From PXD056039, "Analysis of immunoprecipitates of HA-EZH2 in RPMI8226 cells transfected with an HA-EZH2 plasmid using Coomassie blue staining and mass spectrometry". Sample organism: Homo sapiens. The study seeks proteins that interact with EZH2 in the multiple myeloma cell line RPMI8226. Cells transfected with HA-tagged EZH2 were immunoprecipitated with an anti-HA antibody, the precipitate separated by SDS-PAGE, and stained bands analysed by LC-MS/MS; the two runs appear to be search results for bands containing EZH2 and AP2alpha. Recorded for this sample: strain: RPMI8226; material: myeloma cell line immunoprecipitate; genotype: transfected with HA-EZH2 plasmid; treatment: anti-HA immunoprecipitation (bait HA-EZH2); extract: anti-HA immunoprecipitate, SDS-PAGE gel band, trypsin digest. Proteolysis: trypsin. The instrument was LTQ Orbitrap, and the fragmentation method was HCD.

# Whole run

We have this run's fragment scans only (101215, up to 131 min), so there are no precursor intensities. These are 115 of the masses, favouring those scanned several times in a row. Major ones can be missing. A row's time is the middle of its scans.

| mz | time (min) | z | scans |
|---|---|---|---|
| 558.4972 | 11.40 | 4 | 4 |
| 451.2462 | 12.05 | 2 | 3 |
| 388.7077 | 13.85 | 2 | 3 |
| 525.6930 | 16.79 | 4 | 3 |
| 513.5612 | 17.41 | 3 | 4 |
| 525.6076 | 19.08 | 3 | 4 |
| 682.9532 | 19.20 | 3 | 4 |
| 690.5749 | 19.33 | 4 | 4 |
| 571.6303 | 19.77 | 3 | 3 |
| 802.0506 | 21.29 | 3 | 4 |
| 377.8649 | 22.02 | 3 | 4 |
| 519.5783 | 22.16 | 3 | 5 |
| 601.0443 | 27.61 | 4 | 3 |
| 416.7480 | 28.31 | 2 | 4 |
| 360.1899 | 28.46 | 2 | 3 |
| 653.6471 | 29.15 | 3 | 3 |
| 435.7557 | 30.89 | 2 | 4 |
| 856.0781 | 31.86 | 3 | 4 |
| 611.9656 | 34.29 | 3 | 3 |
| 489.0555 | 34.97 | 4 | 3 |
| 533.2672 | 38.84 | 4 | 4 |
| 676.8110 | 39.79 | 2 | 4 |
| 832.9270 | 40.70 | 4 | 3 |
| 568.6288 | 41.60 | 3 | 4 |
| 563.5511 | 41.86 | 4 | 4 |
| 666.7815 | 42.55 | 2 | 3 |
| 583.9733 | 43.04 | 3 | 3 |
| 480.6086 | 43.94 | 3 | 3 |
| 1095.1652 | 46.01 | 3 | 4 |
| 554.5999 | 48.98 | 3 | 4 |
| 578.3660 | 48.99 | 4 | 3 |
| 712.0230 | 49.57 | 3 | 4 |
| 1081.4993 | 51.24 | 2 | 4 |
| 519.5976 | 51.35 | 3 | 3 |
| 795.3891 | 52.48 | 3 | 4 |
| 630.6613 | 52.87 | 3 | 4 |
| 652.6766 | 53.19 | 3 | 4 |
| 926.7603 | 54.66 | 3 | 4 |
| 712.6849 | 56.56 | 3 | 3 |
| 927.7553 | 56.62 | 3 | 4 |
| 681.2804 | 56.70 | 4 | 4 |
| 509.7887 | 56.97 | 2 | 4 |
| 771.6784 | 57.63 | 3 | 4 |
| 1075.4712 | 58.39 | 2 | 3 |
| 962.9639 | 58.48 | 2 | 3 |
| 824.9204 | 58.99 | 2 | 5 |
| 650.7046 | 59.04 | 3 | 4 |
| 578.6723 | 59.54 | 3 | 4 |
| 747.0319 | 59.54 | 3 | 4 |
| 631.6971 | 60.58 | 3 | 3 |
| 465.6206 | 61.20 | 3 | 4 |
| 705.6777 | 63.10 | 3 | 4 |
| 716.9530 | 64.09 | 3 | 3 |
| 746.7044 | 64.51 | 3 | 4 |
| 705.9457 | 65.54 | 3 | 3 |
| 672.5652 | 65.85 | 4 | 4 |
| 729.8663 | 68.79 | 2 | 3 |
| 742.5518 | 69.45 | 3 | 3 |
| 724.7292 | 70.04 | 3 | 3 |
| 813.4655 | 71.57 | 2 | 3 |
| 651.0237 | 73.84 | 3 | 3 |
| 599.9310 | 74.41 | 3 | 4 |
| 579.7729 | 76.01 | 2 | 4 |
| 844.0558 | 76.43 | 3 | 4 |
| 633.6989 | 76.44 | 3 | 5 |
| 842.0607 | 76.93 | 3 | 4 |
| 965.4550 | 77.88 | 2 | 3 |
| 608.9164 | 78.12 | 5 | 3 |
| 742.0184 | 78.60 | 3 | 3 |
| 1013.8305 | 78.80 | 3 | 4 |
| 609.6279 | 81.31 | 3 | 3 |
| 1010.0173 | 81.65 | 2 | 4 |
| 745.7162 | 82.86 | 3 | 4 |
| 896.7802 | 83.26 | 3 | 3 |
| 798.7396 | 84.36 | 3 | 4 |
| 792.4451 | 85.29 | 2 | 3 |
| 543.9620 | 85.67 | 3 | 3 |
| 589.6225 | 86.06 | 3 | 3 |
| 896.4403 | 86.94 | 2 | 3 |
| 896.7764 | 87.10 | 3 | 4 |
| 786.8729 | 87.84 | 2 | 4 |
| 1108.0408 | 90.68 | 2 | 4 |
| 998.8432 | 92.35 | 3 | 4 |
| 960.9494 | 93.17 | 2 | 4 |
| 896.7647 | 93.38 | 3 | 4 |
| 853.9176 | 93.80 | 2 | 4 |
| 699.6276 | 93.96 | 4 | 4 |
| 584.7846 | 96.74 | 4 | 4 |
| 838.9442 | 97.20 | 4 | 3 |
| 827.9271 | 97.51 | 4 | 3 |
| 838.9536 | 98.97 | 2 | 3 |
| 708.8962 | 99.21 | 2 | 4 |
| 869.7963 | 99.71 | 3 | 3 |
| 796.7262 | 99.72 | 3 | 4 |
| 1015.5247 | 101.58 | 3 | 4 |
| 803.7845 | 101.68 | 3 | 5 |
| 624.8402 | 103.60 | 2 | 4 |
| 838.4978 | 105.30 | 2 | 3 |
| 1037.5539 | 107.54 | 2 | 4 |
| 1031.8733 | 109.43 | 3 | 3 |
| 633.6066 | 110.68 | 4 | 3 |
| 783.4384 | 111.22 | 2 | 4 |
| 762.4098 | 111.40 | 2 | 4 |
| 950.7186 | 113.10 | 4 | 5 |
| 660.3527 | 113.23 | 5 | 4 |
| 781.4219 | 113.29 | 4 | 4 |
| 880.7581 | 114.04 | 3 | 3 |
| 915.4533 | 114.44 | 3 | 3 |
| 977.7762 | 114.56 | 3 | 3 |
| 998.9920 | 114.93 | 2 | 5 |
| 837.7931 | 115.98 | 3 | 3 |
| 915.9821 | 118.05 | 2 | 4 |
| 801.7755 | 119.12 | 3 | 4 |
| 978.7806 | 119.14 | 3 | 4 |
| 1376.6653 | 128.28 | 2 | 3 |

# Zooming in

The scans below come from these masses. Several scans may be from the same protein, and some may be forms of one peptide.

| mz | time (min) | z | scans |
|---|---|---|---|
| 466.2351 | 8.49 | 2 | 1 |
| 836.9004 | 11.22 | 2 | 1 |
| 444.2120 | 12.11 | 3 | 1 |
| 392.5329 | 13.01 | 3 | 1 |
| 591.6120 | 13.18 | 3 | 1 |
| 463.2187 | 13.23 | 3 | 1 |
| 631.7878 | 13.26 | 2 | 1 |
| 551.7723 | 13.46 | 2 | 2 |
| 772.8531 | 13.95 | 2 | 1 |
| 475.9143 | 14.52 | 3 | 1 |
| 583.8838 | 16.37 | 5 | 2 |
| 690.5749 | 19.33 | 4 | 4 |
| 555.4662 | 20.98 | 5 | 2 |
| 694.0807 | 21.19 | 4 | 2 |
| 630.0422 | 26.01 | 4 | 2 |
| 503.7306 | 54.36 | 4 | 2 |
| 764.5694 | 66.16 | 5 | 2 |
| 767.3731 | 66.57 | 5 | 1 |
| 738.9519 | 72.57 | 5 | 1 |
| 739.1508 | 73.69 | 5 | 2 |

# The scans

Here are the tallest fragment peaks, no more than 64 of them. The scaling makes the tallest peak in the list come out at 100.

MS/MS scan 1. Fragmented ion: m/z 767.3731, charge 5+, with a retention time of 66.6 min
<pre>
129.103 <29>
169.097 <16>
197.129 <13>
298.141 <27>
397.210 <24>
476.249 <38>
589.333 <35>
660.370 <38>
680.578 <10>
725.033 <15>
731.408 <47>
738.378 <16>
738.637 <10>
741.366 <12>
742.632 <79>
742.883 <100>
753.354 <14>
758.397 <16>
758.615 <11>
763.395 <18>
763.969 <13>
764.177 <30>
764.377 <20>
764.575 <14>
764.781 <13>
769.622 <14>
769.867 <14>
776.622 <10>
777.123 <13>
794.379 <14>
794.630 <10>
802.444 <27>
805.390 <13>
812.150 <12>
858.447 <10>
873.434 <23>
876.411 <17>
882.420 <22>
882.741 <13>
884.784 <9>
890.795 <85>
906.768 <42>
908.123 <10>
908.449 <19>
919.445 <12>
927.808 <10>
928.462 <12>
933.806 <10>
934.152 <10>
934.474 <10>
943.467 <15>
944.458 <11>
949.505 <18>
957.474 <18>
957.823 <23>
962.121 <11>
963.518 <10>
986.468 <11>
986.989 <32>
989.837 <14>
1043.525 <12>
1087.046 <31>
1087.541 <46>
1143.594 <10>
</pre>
Call: KNTETALDNKPC[Propionamide]GPQC[Carbamidomethyl]YQHLEGAKEFAAALTAER
Confidence: unlikely, 30%
Lower-ranked matches: something else, likely, 70%
From: Histone-lysine N-methyltransferase EZH2 (EZH2, Q15910), if the peptide is right
Annotated peaks: [(476.249, "y4"), (589.333, "y5"), (660.370, "y6"), (731.408, "y7"), (763.969, "parent-17^5"), (764.177, "parent-17^5 isotope"), (764.377, "parent-17^5 2nd isotope"), (764.575, "parent-17^5 3rd isotope"), (802.444, "y8"), (873.434, "b8"), (876.411, "b23^3"), (906.768, "y24^3"), (949.505, "y9"), (962.121, "b25^3")]

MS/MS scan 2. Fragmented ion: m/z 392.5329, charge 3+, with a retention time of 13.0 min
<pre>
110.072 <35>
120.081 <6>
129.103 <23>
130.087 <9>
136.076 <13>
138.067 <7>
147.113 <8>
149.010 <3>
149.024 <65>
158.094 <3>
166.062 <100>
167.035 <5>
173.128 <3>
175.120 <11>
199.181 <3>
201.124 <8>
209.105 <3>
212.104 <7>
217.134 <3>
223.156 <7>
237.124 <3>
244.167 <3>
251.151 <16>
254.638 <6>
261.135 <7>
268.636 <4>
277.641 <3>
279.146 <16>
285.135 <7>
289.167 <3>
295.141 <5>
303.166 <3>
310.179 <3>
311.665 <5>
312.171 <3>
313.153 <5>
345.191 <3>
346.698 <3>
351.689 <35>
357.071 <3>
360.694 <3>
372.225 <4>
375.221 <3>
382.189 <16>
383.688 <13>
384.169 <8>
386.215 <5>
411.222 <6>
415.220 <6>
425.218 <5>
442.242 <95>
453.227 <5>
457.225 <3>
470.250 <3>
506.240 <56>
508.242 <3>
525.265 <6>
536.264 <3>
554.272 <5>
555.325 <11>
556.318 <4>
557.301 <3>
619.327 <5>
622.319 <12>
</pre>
Call: PFHATPNTYK
Confidence: confident, 99%
From: Histone-lysine N-methyltransferase EZH2 (EZH2, Q15910)
Annotated peaks: [(110.072, "H immonium"), (120.081, "F immonium"), (129.103, "y1-18"), (130.087, "y1-17"), (136.076, "Y immonium"), (147.113, "y1"), (217.134, "a2"), (268.636, "b5-18^2"), (277.641, "b5^2"), (295.141, "internal TPN-18"), (310.179, "y2"), (311.665, "y5^2"), (313.153, "internal TPN"), (382.189, "b3"), (411.222, "y3"), (453.227, "b4"), (457.225, "y8-18^2"), (506.240, "b9-18^2"), (508.242, "y4-17"), (525.265, "y4"), (536.264, "b5-18"), (554.272, "b5"), (622.319, "y5")]

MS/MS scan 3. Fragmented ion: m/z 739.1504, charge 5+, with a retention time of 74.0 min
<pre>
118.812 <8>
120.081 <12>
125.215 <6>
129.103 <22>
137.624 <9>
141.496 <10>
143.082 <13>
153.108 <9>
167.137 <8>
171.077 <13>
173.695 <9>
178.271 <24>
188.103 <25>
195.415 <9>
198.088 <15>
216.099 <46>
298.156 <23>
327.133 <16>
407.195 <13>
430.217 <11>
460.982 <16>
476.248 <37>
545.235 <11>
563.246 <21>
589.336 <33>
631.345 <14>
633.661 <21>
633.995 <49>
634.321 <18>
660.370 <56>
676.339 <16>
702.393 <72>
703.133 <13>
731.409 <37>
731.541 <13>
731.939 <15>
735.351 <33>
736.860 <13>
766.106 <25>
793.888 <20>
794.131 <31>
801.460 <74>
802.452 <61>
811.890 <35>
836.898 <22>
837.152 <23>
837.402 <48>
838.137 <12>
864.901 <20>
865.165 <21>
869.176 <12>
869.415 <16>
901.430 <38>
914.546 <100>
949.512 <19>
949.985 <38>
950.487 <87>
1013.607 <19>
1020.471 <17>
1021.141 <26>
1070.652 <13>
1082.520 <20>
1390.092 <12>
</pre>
Call: NTETALDNKPC[Carbamidomethyl]GPQC[Carbamidomethyl]YQHLEGAKEFAAALTAER via the M+1 peak
Confidence: likely, 75%
Lower-ranked matches: NTETALDN[Deamidated]KPC[Carbamidomethyl]GPQC[Carbamidomethyl]YQHLEGAKEFAAALTAER, unlikely, 10%; something else, unlikely, 15%
From: Histone-lysine N-methyltransferase EZH2 (EZH2, Q15910)
Annotated peaks for the leading candidate: [(120.081, "F immonium"), (188.103, "y3^2"), (198.088, "b2-18"), (216.099, "b2"), (327.133, "b3-18"), (476.248, "y4"), (589.336, "y5"), (660.370, "y6"), (731.409, "y7"), (735.351, "parent-18^5"), (802.452, "y8"), (949.512, "y9"), (1021.141, "y27^3"), (1082.520, "y29^3")]

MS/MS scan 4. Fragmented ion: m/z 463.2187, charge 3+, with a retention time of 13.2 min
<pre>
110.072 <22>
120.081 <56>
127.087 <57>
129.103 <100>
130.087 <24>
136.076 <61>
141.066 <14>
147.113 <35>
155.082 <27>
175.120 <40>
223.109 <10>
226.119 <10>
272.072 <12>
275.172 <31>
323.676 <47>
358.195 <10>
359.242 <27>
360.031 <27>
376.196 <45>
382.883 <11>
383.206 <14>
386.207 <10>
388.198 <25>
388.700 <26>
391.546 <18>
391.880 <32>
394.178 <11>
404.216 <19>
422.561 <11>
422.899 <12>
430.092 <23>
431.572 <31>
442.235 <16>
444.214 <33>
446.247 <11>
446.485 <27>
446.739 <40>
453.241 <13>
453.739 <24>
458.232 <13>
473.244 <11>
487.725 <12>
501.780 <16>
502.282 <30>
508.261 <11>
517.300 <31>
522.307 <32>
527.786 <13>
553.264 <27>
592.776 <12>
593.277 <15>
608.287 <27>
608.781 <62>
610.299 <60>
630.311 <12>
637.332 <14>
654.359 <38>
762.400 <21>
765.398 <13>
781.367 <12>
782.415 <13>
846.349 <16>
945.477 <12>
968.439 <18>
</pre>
Call: GPQC[Carbamidomethyl]YQHLEGAK
Confidence: confident, 99%
From: Histone-lysine N-methyltransferase EZH2 (EZH2, Q15910)
Annotated peaks: [(110.072, "H immonium"), (127.087, "a2"), (129.103, "y1-18"), (130.087, "y1-17"), (136.076, "Y immonium"), (147.113, "y1"), (155.082, "b2"), (275.172, "y3"), (386.207, "y4-18"), (404.216, "y4"), (444.214, "y11^3"), (473.244, "y8^2"), (517.300, "y5"), (553.264, "y9^2"), (608.287, "y10-18^2"), (608.781, "y10-17^2"), (637.332, "y6-17"), (654.359, "y6"), (765.398, "y7-17"), (782.415, "y7"), (945.477, "y8")]

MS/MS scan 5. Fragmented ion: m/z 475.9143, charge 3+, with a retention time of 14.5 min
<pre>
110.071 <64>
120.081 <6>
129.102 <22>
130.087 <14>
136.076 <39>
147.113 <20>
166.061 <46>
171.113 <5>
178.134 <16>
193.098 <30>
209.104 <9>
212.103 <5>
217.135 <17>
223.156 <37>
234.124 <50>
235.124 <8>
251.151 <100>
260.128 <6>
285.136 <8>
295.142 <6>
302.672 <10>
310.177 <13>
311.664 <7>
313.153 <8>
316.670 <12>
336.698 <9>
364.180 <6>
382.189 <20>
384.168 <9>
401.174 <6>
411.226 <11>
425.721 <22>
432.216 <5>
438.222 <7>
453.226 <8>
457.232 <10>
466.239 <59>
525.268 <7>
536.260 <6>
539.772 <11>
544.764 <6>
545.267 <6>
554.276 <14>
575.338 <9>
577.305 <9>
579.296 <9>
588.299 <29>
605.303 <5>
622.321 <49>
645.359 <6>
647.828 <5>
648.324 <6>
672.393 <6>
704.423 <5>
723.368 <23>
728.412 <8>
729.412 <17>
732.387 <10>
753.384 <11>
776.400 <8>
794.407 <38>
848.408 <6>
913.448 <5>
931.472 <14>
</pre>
Against scan 2, the neutral mass is about 250.14 Da heavier. The peaks in common include scan 2's y1, y2, y3, y4, y5 and y5^2.
Call: LHPFHATPNTYK
Confidence: confident, 99%
From: Histone-lysine N-methyltransferase EZH2 (EZH2, Q15910)
Annotated peaks: [(110.071, "H immonium"), (120.081, "F immonium"), (129.102, "y1-18"), (130.087, "y1-17"), (136.076, "Y immonium"), (147.113, "y1"), (209.104, "internal HA"), (212.103, "internal PN"), (223.156, "a2"), (251.151, "b2"), (285.136, "internal FH"), (295.142, "internal TPN-18"), (310.177, "y2"), (311.664, "y5^2"), (313.153, "internal TPN"), (316.670, "b5^2"), (382.189, "internal HPF"), (411.226, "y3"), (438.222, "y11^3"), (453.226, "internal PFHA"), (457.232, "y8-18^2"), (466.239, "y8^2"), (525.268, "y4"), (539.772, "y9^2"), (554.276, "internal PFHAT"), (579.296, "y10-18^2"), (588.299, "y10^2"), (622.321, "y5"), (647.828, "y11-18^2"), (648.324, "y11-18^2 isotope"), (723.368, "y6"), (776.400, "y7-18"), (794.407, "y7"), (913.448, "y8-18"), (931.472, "y8")]

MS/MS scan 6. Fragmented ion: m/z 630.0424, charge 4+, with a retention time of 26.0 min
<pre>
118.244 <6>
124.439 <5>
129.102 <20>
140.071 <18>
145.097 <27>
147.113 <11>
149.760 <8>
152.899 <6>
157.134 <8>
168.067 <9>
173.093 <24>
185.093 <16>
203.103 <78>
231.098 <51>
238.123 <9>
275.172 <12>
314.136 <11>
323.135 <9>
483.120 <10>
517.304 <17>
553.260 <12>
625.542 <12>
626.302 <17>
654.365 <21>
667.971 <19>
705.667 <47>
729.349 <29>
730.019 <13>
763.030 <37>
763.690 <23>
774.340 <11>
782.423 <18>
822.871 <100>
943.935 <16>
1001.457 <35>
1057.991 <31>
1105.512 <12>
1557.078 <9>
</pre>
Relative to scan 4, the neutral mass is about 1129.51 Da heavier. Shared peaks include that scan's y1, y3, y5, y6, y7 and y9^2.
Call: TETALDNKPC[Carbamidomethyl]GPQC[Carbamidomethyl]YQHLEGAK
Confidence: confident, 99%
From: Histone-lysine N-methyltransferase EZH2 (EZH2, Q15910)
Annotated peaks: [(129.102, "y1-18"), (145.097, "internal TA-28"), (147.113, "y1"), (173.093, "internal TA"), (203.103, "a2"), (231.098, "b2"), (275.172, "y3"), (314.136, "b3-18"), (517.304, "y5"), (553.260, "y9^2"), (625.542, "parent-18^4"), (654.365, "y6"), (667.971, "y17^3"), (705.667, "y18^3"), (729.349, "y19^3"), (763.030, "y20^3"), (774.340, "y13^2"), (782.423, "y7"), (822.871, "y14^2"), (943.935, "y16^2"), (1001.457, "y17^2"), (1057.991, "y18^2"), (1105.512, "y9")]

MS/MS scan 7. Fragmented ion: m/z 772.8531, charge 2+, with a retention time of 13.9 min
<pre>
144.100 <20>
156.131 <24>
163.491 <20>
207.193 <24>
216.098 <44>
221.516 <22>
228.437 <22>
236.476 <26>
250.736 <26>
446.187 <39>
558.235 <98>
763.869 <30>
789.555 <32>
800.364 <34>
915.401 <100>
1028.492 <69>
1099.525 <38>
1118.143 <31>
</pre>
Call: NTETALDNKPC[Carbamidomethyl]GPQ
Confidence: probable, 90%
From: Histone-lysine N-methyltransferase EZH2 (EZH2, Q15910)
Annotated peaks: [(216.098, "b2"), (446.187, "b4"), (558.235, "y5"), (800.364, "y7"), (915.401, "y8"), (1028.492, "y9"), (1099.525, "y10")]

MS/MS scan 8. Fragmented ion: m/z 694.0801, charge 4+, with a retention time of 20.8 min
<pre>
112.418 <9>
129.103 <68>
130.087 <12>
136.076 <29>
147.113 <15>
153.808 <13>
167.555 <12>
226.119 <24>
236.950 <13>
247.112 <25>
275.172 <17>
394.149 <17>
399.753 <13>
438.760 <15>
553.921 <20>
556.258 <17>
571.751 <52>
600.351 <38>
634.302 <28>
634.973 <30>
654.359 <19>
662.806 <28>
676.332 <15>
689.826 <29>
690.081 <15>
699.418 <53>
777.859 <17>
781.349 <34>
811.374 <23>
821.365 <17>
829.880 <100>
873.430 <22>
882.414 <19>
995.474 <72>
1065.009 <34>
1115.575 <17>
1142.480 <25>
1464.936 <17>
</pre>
Call: KNTETALDNKPC[Propionamide]GPQC[Carbamidomethyl]YQHLEGAK
Confidence: unlikely, 35%
Lower-ranked matches: something else, likely, 65%
From: Histone-lysine N-methyltransferase EZH2 (EZH2, Q15910), if the peptide is right
Annotated peaks: [(129.103, "y1-18"), (130.087, "y1-17"), (136.076, "Y immonium"), (147.113, "y1"), (226.119, "b2-17"), (275.172, "y3"), (634.302, "y16^3"), (654.359, "y6"), (689.826, "parent-17^4"), (690.081, "parent-17^4 isotope"), (781.349, "y13^2"), (821.365, "y14-17^2"), (829.880, "y14^2"), (873.430, "b8"), (882.414, "y23^3"), (1065.009, "y18^2"), (1115.575, "b10")]

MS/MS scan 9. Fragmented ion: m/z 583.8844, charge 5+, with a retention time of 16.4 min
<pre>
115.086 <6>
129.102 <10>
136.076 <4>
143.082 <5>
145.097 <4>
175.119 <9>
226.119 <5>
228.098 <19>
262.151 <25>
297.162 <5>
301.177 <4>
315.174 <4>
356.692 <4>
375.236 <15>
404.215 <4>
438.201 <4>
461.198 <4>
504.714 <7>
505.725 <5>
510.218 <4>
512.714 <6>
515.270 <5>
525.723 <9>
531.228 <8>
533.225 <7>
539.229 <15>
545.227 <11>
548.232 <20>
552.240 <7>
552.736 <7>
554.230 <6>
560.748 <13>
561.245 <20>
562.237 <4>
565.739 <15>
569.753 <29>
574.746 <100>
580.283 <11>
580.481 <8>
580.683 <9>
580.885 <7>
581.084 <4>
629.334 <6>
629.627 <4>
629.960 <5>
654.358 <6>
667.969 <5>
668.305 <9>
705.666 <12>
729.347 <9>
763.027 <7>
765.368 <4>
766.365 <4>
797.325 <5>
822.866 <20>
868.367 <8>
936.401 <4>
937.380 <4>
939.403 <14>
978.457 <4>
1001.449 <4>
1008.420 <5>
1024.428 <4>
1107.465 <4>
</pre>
Compared with scan 6, the neutral mass is about 398.25 Da heavier. The peaks in common include that scan's y6, y14^2, y17^2, y17^3, y18^3, y19^3 and y20^3. Shifted by that mass: that scan's b2 to 629.334 (b5 here).
Call: RKNTETALDNKPC[Carbamidomethyl]GPQC[Carbamidomethyl]YQHLEGAK
Confidence: probable, 90%
From: Histone-lysine N-methyltransferase EZH2 (EZH2, Q15910)
Annotated peaks: [(129.102, "y1-18"), (136.076, "Y immonium"), (315.174, "b5^2"), (356.692, "b6-18^2"), (404.215, "y4"), (515.270, "b9^2"), (580.283, "parent-18^5"), (580.481, "parent-17^5"), (580.683, "parent-17^5 isotope"), (580.885, "parent-17^5 2nd isotope"), (581.084, "parent-17^5 3rd isotope"), (629.334, "b5"), (629.627, "y16^3"), (629.960, "y16^3 isotope"), (654.358, "y6"), (667.969, "y17^3"), (668.305, "y17^3 isotope"), (705.666, "y18^3"), (729.347, "y19^3"), (763.027, "y20^3"), (822.866, "y14^2"), (1001.449, "y17^2")]

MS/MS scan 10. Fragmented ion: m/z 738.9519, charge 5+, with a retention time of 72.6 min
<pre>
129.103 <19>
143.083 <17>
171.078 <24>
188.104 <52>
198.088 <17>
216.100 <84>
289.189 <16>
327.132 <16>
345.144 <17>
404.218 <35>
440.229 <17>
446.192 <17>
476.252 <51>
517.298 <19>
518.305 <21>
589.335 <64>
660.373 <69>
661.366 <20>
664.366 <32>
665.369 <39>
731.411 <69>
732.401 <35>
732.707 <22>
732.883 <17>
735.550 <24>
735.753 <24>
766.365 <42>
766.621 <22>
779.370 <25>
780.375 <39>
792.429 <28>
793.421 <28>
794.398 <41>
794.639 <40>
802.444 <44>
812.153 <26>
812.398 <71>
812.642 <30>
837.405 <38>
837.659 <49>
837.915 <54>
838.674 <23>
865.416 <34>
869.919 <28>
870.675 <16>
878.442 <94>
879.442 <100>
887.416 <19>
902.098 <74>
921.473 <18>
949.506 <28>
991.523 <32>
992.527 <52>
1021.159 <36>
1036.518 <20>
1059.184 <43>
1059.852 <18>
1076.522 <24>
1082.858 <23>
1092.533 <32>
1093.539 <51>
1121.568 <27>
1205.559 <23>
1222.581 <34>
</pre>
Call: NTETALDNKPC[Carbamidomethyl]GPQC[Carbamidomethyl]YQHLEGAKEFAAALTAER
Confidence: probable, 90%
From: Histone-lysine N-methyltransferase EZH2 (EZH2, Q15910)
Annotated peaks: [(188.104, "y3^2"), (198.088, "b2-18"), (216.100, "b2"), (327.132, "b3-18"), (345.144, "b3"), (446.192, "b4"), (476.252, "y4"), (589.335, "y5"), (660.373, "y6"), (731.411, "y7"), (735.550, "parent-17^5"), (735.753, "parent-17^5 isotope"), (802.444, "y8"), (902.098, "y24^3"), (1021.159, "y27^3")]

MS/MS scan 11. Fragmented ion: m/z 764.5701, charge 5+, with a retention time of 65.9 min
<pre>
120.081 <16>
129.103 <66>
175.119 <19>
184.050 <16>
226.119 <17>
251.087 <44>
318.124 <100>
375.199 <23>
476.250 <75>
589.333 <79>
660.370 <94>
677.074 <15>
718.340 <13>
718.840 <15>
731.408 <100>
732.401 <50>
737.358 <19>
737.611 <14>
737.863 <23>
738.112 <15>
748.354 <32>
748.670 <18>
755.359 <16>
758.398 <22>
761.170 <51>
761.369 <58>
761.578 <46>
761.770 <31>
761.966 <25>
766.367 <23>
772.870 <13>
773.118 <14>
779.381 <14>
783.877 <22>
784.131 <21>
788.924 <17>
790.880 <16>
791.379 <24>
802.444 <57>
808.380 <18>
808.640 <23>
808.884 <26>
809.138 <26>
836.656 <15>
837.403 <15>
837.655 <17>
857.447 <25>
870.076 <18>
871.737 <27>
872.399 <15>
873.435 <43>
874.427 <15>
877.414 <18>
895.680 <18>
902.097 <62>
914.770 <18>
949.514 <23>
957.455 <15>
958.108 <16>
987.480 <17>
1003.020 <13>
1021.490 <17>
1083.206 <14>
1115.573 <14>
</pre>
Against scan 10, the neutral mass is about 128.09 Da heavier. Recurring here: that scan's y4, y5, y6, y7, y8 and y24^3.
Call: KNTETALDNKPC[Carbamidomethyl]GPQC[Carbamidomethyl]YQHLEGAKEFAAALTAER
Confidence: probable, 90%
From: Histone-lysine N-methyltransferase EZH2 (EZH2, Q15910)
Annotated peaks: [(120.081, "F immonium"), (175.119, "y1"), (226.119, "b2-17"), (375.199, "y3"), (476.250, "y4"), (589.333, "y5"), (660.370, "y6"), (731.408, "y7"), (755.359, "b14-17^2"), (761.170, "parent-17^5"), (761.369, "parent-17^5 isotope"), (788.924, "y15^2"), (802.444, "y8"), (857.447, "y16^2"), (871.737, "b23^3"), (873.435, "b8"), (902.097, "y24^3"), (949.514, "y9"), (957.455, "b25^3"), (987.480, "b9"), (1003.020, "y18^2"), (1115.573, "b10")]

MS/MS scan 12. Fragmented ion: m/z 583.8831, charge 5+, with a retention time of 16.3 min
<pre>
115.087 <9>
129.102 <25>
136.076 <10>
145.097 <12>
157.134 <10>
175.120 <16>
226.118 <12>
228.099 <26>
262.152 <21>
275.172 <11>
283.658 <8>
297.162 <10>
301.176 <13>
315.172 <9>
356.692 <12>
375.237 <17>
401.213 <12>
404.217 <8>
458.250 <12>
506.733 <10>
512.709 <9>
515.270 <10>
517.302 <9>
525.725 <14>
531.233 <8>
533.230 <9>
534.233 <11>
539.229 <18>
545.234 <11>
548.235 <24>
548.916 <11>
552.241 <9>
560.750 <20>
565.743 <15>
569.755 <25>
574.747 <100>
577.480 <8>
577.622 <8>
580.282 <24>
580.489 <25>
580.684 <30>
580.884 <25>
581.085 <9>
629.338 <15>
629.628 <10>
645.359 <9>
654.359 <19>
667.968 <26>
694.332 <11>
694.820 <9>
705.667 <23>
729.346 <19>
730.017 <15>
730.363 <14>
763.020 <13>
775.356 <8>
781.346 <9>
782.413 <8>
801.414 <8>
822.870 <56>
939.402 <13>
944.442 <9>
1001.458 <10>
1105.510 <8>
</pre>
Same precursor as scan 9 and at about the same time. The peaks in common include that scan's y6, y14^2, y16^3, y17^2, y17^3, y18^3, y19^3 and y20^3.
Call: RKNTETALDNKPC[Carbamidomethyl]GPQC[Carbamidomethyl]YQHLEGAK
Confidence: confident, 99%
From: Histone-lysine N-methyltransferase EZH2 (EZH2, Q15910)
Annotated peaks: [(129.102, "y1-18"), (136.076, "Y immonium"), (275.172, "y3"), (315.172, "b5^2"), (356.692, "b6-18^2"), (401.213, "b7^2"), (404.217, "y4"), (515.270, "b9^2"), (517.302, "y5"), (548.916, "y14^3"), (580.282, "parent-18^5"), (580.489, "parent-17^5"), (629.338, "b5"), (629.628, "y16^3"), (654.359, "y6"), (667.968, "y17^3"), (694.332, "y12^2"), (705.667, "y18^3"), (729.346, "y19^3"), (763.020, "y20^3"), (782.413, "y7"), (801.414, "b7"), (822.870, "y14^2"), (1001.458, "y17^2"), (1105.510, "y9")]

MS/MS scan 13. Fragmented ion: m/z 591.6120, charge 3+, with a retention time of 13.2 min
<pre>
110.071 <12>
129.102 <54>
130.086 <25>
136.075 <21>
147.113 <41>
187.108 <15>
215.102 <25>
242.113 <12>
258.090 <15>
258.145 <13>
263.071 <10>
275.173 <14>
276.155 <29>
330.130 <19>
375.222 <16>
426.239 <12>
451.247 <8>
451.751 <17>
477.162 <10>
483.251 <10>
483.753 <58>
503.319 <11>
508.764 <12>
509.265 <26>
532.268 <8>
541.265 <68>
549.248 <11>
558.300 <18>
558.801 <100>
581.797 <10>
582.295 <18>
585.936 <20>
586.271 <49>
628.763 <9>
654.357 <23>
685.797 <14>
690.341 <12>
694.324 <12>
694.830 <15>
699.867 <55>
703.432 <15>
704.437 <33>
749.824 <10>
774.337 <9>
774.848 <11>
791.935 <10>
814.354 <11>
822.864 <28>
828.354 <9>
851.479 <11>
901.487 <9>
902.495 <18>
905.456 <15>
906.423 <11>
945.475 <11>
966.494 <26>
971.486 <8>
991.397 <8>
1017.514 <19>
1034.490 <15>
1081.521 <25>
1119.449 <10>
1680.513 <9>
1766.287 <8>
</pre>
Relative to scan 4, this peptide measures about 385.18 Da heavier. Shared peaks include scan 4's y1, y3, y6 and y8.
Call: KPC[Carbamidomethyl]GPQC[Carbamidomethyl]YQHLEGAK
Confidence: confident, 99%
From: Histone-lysine N-methyltransferase EZH2 (EZH2, Q15910)
Annotated peaks: [(110.071, "H immonium"), (129.102, "y1-18"), (130.086, "y1-17"), (136.075, "Y immonium"), (147.113, "y1"), (258.145, "y3-17"), (275.173, "y3"), (585.936, "parent-17^3"), (628.763, "b10^2"), (654.357, "y6"), (694.324, "y12^2"), (694.830, "y12^2 isotope"), (749.824, "b12^2"), (774.337, "y13^2"), (814.354, "y14-17^2"), (822.864, "y14^2"), (828.354, "b7"), (945.475, "y8"), (991.397, "b8"), (1119.449, "b9")]

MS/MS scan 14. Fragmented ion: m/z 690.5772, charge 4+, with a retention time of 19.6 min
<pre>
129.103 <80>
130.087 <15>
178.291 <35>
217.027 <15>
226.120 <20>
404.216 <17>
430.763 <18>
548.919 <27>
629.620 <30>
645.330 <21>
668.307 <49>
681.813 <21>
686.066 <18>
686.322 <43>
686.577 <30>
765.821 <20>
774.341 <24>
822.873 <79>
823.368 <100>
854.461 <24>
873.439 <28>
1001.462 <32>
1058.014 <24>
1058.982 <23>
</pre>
Relative to scan 12, this peptide measures about 156.10 Da lighter. The peaks in common include that scan's y4, y14^2, y14^3, y16^3 and y17^2. Shifted by that mass: scan 12's b7 to 645.330 (b6 here).
Call: KNTETALDNKPC[Carbamidomethyl]GPQC[Carbamidomethyl]YQHLEGAK
Confidence: probable, 90%
From: Histone-lysine N-methyltransferase EZH2 (EZH2, Q15910)
Annotated peaks: [(129.103, "y1-18"), (130.087, "y1-17"), (226.120, "b2-17"), (404.216, "y4"), (548.919, "y14^3"), (629.620, "y16^3"), (645.330, "b6"), (686.066, "parent-18^4"), (686.322, "parent-17^4"), (686.577, "parent-17^4 isotope"), (765.821, "y13-17^2"), (774.341, "y13^2"), (822.873, "y14^2"), (823.368, "y14^2 isotope"), (873.439, "b8"), (1001.462, "y17^2"), (1058.014, "y18^2")]

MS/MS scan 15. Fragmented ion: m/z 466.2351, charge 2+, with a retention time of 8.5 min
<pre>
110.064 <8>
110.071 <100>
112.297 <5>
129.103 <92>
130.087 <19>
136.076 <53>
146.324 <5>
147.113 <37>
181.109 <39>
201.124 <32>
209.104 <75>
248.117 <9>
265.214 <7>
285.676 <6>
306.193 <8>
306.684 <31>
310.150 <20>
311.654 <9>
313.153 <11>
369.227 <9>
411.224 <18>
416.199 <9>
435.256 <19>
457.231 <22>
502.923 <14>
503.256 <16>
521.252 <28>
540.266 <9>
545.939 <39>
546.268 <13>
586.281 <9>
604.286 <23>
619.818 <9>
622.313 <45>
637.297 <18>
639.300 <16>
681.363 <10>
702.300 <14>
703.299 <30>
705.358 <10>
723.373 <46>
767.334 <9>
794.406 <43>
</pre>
Compared with scan 2, this peptide measures about 244.12 Da lighter. The peaks in common include scan 2's y1, y3 and y5. Moved by the same mass: scan 2's b4 to 209.104 (b2 here), b5 to 310.150 (b3 here).
Call: HATPNTYK
Confidence: confident, 99%
From: Histone-lysine N-methyltransferase EZH2 (EZH2, Q15910)
Annotated peaks: [(110.071, "H immonium"), (129.103, "y1-18"), (130.087, "y1-17"), (136.076, "Y immonium"), (147.113, "y1"), (181.109, "a2"), (209.104, "b2"), (310.150, "b3"), (311.654, "b6^2"), (313.153, "internal TPN"), (411.224, "y3"), (457.231, "parent-18^2"), (521.252, "b5"), (604.286, "b6-18"), (622.313, "y5"), (705.358, "y6-18"), (723.373, "y6"), (767.334, "b7-18"), (794.406, "y7")]

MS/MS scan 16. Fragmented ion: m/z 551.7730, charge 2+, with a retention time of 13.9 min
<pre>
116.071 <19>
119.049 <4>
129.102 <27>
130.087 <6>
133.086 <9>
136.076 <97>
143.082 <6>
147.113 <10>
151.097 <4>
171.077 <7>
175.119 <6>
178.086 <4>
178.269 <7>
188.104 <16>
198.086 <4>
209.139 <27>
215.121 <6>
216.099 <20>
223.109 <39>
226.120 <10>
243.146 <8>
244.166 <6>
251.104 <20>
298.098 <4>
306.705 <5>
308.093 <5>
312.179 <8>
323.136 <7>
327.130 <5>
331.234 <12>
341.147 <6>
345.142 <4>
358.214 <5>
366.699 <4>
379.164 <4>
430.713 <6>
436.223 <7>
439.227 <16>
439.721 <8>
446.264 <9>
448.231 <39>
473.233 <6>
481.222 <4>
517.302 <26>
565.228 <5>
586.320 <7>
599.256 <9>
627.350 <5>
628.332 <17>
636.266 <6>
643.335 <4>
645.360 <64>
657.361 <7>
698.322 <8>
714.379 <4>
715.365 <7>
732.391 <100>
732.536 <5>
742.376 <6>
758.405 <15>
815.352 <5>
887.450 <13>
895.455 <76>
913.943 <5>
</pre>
Relative to scan 7, the neutral mass is about 442.16 Da lighter. The peaks in common include that scan's b2. Shifted by that mass: that scan's y5 to 116.071 (y1 here), y8 to 473.233 (y4 here), y9 to 586.320 (y5 here), y10 to 657.361 (y6 here).
Call: NTETALDNKP
Confidence: probable, 90%
From: Histone-lysine N-methyltransferase EZH2 (EZH2, Q15910)
Annotated peaks: [(116.071, "y1"), (188.104, "a2"), (198.086, "b2-18"), (216.099, "b2"), (244.166, "y2"), (327.130, "b3-18"), (345.142, "b3"), (358.214, "y3"), (473.233, "y4"), (586.320, "y5"), (657.361, "y6"), (758.405, "y7"), (887.450, "y8")]

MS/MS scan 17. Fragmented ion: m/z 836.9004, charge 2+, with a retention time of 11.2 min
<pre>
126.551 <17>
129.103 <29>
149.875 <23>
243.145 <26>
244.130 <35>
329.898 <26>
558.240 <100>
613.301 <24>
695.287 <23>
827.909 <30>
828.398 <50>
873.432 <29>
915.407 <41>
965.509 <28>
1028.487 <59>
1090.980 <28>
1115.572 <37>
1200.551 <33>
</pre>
Relative to scan 7, this peptide measures about 128.09 Da heavier. Shared peaks include that scan's y5, y8 and y9.
Call: KNTETALDNKPC[Carbamidomethyl]GPQ
Confidence: confident, 99%
From: Histone-lysine N-methyltransferase EZH2 (EZH2, Q15910)
Annotated peaks: [(243.145, "b2"), (244.130, "y2"), (558.240, "y5"), (827.909, "parent-18^2"), (828.398, "parent-17^2"), (873.432, "b8"), (915.407, "y8"), (1028.487, "y9"), (1115.572, "b10")]

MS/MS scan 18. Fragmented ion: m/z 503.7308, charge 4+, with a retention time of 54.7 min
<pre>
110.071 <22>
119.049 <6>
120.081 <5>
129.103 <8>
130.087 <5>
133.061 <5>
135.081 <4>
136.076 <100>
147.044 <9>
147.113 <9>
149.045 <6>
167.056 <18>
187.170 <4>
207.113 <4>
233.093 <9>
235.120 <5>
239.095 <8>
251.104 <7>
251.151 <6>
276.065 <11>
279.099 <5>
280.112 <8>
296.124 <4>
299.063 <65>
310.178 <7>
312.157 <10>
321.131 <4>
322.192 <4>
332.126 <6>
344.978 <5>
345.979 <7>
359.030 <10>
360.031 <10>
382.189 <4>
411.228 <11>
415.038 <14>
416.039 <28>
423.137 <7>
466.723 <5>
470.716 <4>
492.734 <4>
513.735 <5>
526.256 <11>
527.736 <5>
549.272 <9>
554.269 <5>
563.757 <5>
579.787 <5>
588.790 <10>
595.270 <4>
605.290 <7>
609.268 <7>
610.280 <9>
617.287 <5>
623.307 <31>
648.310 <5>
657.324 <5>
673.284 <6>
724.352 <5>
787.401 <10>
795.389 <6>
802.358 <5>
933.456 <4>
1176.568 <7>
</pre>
Against scan 5, the neutral mass is about 586.17 Da heavier. Shared peaks include that scan's y1, y2 and y3.
Call: YDC[Carbamidomethyl]FLHPFHATPN[Deamidated]TYK
Confidence: confident, 99%
From: Histone-lysine N-methyltransferase EZH2 (EZH2, Q15910)
Annotated peaks: [(110.071, "H immonium"), (120.081, "F immonium"), (129.103, "y1-18"), (130.087, "y1-17"), (136.076, "Y immonium"), (147.113, "y1"), (235.120, "internal HP"), (251.104, "a2"), (251.151, "internal LH"), (276.065, "internal DC[Carbamidomethyl]"), (279.099, "b2"), (310.178, "y2"), (312.157, "y5^2"), (382.189, "internal HPF"), (411.228, "y3"), (423.137, "internal DC[Carbamidomethyl]F"), (466.723, "y8^2"), (526.256, "y4"), (579.787, "y10-18^2"), (588.790, "y10^2"), (605.290, "y5-18"), (609.268, "b9^2"), (623.307, "y5"), (648.310, "y11-18^2"), (657.324, "y11^2"), (724.352, "y6"), (787.401, "y13^2"), (795.389, "y7"), (1176.568, "y10")]

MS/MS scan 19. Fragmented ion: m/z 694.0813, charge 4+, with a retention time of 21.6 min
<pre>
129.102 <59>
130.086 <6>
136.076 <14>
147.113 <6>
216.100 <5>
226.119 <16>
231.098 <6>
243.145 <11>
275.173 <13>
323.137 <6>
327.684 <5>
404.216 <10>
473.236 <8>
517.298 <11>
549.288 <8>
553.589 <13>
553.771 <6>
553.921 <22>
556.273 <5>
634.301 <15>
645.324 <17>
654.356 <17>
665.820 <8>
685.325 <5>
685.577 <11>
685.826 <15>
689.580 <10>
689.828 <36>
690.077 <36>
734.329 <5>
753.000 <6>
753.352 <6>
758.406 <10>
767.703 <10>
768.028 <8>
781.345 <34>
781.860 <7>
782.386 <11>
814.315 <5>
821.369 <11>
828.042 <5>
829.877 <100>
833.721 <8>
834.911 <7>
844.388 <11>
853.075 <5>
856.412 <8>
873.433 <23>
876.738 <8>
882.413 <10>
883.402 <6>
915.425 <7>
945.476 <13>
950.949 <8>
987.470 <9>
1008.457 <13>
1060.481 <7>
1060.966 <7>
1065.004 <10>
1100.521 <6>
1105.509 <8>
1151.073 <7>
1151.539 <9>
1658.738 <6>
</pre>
Against scan 14, this peptide measures about 14.02 Da heavier. Recurring here: scan 14's b6, b8 and y4. Moved by the same mass, divided by the ion's charge: scan 14's y13^2 to 781.345, y14^2 to 829.877, y14^3 to 553.589, y16^3 to 634.301, y17^2 to 1008.457.
Call: KNTETALDNKPC[Propionamide]GPQC[Carbamidomethyl]YQHLEGAK
Confidence: likely, 70%
Lower-ranked matches: something else, unlikely, 30%
From: Histone-lysine N-methyltransferase EZH2 (EZH2, Q15910), if the peptide is right
Annotated peaks: [(129.102, "y1-18"), (130.086, "y1-17"), (136.076, "Y immonium"), (147.113, "y1"), (216.100, "internal NT"), (226.119, "b2-17"), (231.098, "internal TE"), (243.145, "b2"), (275.173, "y3"), (327.684, "y6^2"), (404.216, "y4"), (473.236, "b4"), (517.298, "y5"), (549.288, "b10-18^2"), (553.589, "y14^3"), (553.921, "y14^3 isotope"), (556.273, "b5-18"), (634.301, "y16^3"), (645.324, "b6"), (654.356, "y6"), (665.820, "y11^2"), (685.325, "b12-17^2"), (689.580, "parent-18^4"), (689.828, "parent-17^4"), (690.077, "parent-17^4 isotope"), (753.000, "b19^3"), (758.406, "b7"), (767.703, "y20^3"), (781.345, "y13^2"), (821.369, "y14-17^2"), (829.877, "y14^2"), (833.721, "b21^3"), (834.911, "b15^2"), (844.388, "y22^3"), (856.412, "b8-17"), (873.433, "b8"), (882.413, "y23^3"), (945.476, "y8"), (950.949, "y16^2"), (987.470, "b9"), (1008.457, "y17^2"), (1060.481, "b18^2"), (1065.004, "y18^2"), (1100.521, "y19^2"), (1105.509, "y9"), (1658.738, "y14")]

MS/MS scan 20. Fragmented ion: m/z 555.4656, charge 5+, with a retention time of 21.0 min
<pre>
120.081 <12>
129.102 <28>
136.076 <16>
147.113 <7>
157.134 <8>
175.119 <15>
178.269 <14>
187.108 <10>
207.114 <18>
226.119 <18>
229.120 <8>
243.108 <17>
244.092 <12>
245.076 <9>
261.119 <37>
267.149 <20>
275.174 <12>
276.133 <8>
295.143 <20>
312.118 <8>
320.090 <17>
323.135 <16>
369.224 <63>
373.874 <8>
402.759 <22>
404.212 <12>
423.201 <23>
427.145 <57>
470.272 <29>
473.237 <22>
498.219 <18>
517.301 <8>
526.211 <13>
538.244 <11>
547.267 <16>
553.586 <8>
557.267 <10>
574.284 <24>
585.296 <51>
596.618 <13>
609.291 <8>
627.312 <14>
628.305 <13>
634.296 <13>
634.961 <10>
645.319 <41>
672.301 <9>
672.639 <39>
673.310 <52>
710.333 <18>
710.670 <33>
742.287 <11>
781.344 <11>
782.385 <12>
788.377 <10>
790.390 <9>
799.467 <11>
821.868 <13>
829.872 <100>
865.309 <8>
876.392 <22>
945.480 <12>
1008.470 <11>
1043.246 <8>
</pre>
Against scan 14, the neutral mass is about 14.01 Da heavier. Recurring here: that scan's b6 and y4. Shifted by that mass, divided by the ion's charge: scan 14's y13^2 to 781.344, y14^2 to 829.872, y14^3 to 553.586, y16^3 to 634.296, y17^2 to 1008.470.
Call: KNTETALDNKPC[Propionamide]GPQC[Carbamidomethyl]YQHLEGAK
Confidence: likely, 70%
Lower-ranked matches: something else, unlikely, 30%
From: Histone-lysine N-methyltransferase EZH2 (EZH2, Q15910), if the peptide is right
Annotated peaks: [(129.102, "y1-18"), (136.076, "Y immonium"), (147.113, "y1"), (226.119, "b2-17"), (275.174, "y3"), (404.212, "y4"), (473.237, "b4"), (517.301, "y5"), (553.586, "y14^3"), (574.284, "b5"), (627.312, "b6-18"), (634.296, "y16^3"), (645.319, "b6"), (672.639, "y17^3"), (710.333, "y18^3"), (710.670, "y18^3 isotope"), (781.344, "y13^2"), (829.872, "y14^2"), (876.392, "b23^3"), (945.480, "y8"), (1008.470, "y17^2")]

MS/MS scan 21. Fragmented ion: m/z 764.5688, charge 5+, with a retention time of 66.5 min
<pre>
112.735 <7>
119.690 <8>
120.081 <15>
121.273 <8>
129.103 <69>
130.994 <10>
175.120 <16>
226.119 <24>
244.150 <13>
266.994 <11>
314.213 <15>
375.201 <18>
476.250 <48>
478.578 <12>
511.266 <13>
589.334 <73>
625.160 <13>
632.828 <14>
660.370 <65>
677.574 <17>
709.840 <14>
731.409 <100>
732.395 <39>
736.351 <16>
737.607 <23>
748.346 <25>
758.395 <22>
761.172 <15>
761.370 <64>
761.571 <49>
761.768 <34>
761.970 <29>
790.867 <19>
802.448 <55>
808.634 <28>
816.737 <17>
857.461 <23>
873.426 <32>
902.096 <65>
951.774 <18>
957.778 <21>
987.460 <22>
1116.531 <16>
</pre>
Same precursor as scan 11. Recurring here: that scan's y3, y4, y5, y6, y7, y8, y16^2 and y24^3.
Call: KNTETALDNKPC[Carbamidomethyl]GPQC[Carbamidomethyl]YQHLEGAKEFAAALTAER
Confidence: probable, 90%
From: Histone-lysine N-methyltransferase EZH2 (EZH2, Q15910)
Annotated peaks: [(120.081, "F immonium"), (175.120, "y1"), (226.119, "b2-17"), (375.201, "y3"), (476.250, "y4"), (589.334, "y5"), (660.370, "y6"), (731.409, "y7"), (748.346, "b19^3"), (761.172, "parent-17^5"), (761.370, "parent-17^5 isotope"), (761.571, "parent-17^5 2nd isotope"), (761.768, "parent-17^5 3rd isotope"), (802.448, "y8"), (857.461, "y16^2"), (873.426, "b8"), (902.096, "y24^3")]

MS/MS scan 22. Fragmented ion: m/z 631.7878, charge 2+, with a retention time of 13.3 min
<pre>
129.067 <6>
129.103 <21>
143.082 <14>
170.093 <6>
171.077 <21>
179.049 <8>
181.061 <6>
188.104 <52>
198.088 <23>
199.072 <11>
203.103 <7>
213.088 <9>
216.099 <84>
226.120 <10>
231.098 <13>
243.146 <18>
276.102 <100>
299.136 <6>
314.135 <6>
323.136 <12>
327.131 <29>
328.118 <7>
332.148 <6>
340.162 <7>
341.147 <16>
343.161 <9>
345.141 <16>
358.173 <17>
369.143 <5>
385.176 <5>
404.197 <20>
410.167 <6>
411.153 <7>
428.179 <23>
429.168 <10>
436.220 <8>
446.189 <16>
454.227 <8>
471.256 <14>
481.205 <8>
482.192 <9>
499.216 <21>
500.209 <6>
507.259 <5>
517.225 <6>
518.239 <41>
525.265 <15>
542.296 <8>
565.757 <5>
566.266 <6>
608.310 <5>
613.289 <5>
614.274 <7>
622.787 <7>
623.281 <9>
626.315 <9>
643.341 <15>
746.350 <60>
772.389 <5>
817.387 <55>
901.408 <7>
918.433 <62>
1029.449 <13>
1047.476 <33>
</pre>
Relative to scan 16, this peptide measures about 160.03 Da heavier. The peaks in common include scan 16's b2 and b3. Moved by the same mass: scan 16's y1 to 276.102 (y2 here), y2 to 404.197 (y3 here), y3 to 518.239 (y4 here), y5 to 746.350 (y6 here), y6 to 817.387 (y7 here).
Call: NTETALDNKPC[Carbamidomethyl]
Confidence: confident, 99%
From: Histone-lysine N-methyltransferase EZH2 (EZH2, Q15910)
Annotated peaks: [(179.049, "y1"), (188.104, "a2"), (198.088, "b2-18"), (199.072, "b2-17"), (203.103, "internal TE-28"), (213.088, "internal TE-18"), (216.099, "b2"), (231.098, "internal TE"), (243.146, "internal NK"), (276.102, "y2"), (314.135, "internal TET-18"), (327.131, "b3-18"), (328.118, "b3-17"), (332.148, "internal TET"), (343.161, "internal LDN"), (345.141, "b3"), (358.173, "internal DNK"), (404.197, "y3"), (428.179, "b4-18"), (446.189, "b4"), (471.256, "internal LDNK"), (499.216, "b5-18"), (517.225, "b5"), (518.239, "y4"), (565.757, "y10-18^2"), (613.289, "b6-17"), (622.787, "parent-18^2"), (623.281, "parent-17^2"), (746.350, "y6"), (817.387, "y7"), (901.408, "y8-17"), (918.433, "y8"), (1047.476, "y9")]

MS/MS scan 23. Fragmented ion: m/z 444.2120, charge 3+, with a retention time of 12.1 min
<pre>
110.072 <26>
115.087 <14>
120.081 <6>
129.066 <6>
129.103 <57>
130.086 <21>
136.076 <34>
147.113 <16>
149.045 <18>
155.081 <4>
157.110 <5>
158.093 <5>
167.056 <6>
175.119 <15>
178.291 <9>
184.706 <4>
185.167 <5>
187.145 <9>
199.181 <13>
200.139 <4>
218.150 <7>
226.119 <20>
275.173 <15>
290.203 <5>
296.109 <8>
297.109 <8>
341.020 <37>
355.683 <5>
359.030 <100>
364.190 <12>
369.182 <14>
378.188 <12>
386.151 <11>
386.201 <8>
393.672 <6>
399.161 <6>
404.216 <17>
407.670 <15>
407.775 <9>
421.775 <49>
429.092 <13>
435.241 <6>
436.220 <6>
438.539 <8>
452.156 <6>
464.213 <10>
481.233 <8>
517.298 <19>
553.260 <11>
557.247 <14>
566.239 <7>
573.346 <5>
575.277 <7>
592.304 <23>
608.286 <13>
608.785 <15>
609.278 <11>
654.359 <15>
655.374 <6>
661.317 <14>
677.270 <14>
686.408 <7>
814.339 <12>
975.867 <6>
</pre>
Relative to scan 4, the neutral mass is about 57.02 Da lighter. Recurring here: scan 4's y1, y3, y4, y5, y6 and y9^2.
Call: PQC[Carbamidomethyl]YQHLEGAK
Confidence: confident, 99%
From: Histone-lysine N-methyltransferase EZH2 (EZH2, Q15910)
Annotated peaks: [(110.072, "H immonium"), (129.103, "y1-18"), (130.086, "y1-17"), (136.076, "Y immonium"), (147.113, "y1"), (200.139, "y2-18"), (218.150, "y2"), (226.119, "b2"), (275.173, "y3"), (386.151, "b3"), (386.201, "y4-18"), (399.161, "b6-17^2"), (404.216, "y4"), (407.670, "b6^2"), (438.539, "parent-17^3"), (464.213, "b7^2"), (517.298, "y5"), (553.260, "y9^2"), (557.247, "b9^2"), (608.286, "y10-18^2"), (608.785, "y10-17^2"), (654.359, "y6"), (677.270, "b5"), (814.339, "b6")]

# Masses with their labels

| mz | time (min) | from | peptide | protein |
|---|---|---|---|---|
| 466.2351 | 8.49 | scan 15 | HATPNTYK | EZH2 |
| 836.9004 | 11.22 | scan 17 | KNTETALDNKPC[Carbamidomethyl]GPQ | EZH2 |
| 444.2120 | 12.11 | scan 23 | PQC[Carbamidomethyl]YQHLEGAK | EZH2 |
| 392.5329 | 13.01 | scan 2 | PFHATPNTYK | EZH2 |
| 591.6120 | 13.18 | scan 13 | KPC[Carbamidomethyl]GPQC[Carbamidomethyl]YQHLEGAK | EZH2 |
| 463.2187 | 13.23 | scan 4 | GPQC[Carbamidomethyl]YQHLEGAK | EZH2 |
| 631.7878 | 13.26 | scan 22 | NTETALDNKPC[Carbamidomethyl] | EZH2 |
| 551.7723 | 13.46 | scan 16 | NTETALDNKP | EZH2 |
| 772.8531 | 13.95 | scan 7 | NTETALDNKPC[Carbamidomethyl]GPQ | EZH2 |
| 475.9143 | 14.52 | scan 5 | LHPFHATPNTYK | EZH2 |
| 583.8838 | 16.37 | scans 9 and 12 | RKNTETALDNKPC[Carbamidomethyl]GPQC[Carbamidomethyl]YQHLEGAK | EZH2 |
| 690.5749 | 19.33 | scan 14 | KNTETALDNKPC[Carbamidomethyl]GPQC[Carbamidomethyl]YQHLEGAK | EZH2 |
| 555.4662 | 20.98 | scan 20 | KNTETALDNKPC[Propionamide]GPQC[Carbamidomethyl]YQHLEGAK (uncertain) | EZH2, if the peptide is right |
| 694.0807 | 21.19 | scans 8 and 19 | KNTETALDNKPC[Propionamide]GPQC[Carbamidomethyl]YQHLEGAK (uncertain) | EZH2, if the peptide is right |
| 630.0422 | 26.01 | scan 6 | TETALDNKPC[Carbamidomethyl]GPQC[Carbamidomethyl]YQHLEGAK | EZH2 |
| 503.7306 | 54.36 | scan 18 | YDC[Carbamidomethyl]FLHPFHATPN[Deamidated]TYK | EZH2 |
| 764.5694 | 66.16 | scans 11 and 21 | KNTETALDNKPC[Carbamidomethyl]GPQC[Carbamidomethyl]YQHLEGAKEFAAALTAER | EZH2 |
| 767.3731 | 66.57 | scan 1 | KNTETALDNKPC[Propionamide]GPQC[Carbamidomethyl]YQHLEGAKEFAAALTAER (only a guess) | EZH2, if the peptide is right |
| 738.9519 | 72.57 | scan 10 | NTETALDNKPC[Carbamidomethyl]GPQC[Carbamidomethyl]YQHLEGAKEFAAALTAER | EZH2 |
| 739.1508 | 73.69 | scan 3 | NTETALDNKPC[Carbamidomethyl]GPQC[Carbamidomethyl]YQHLEGAKEFAAALTAER via the M+1 peak (uncertain) | EZH2 |

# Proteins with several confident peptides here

- Scans 2, 3, 4, 5, 6, 7, 9, 10, 11, 12, 13, 14, 15, 16, 17, 18, 21, 22 and 23: 16 peptides of Histone-lysine N-methyltransferase EZH2 (EZH2, Q15910). These scans cover residues 292-342 of its 746 residues. Scans 1, 8, 19 and 20 may belong here too.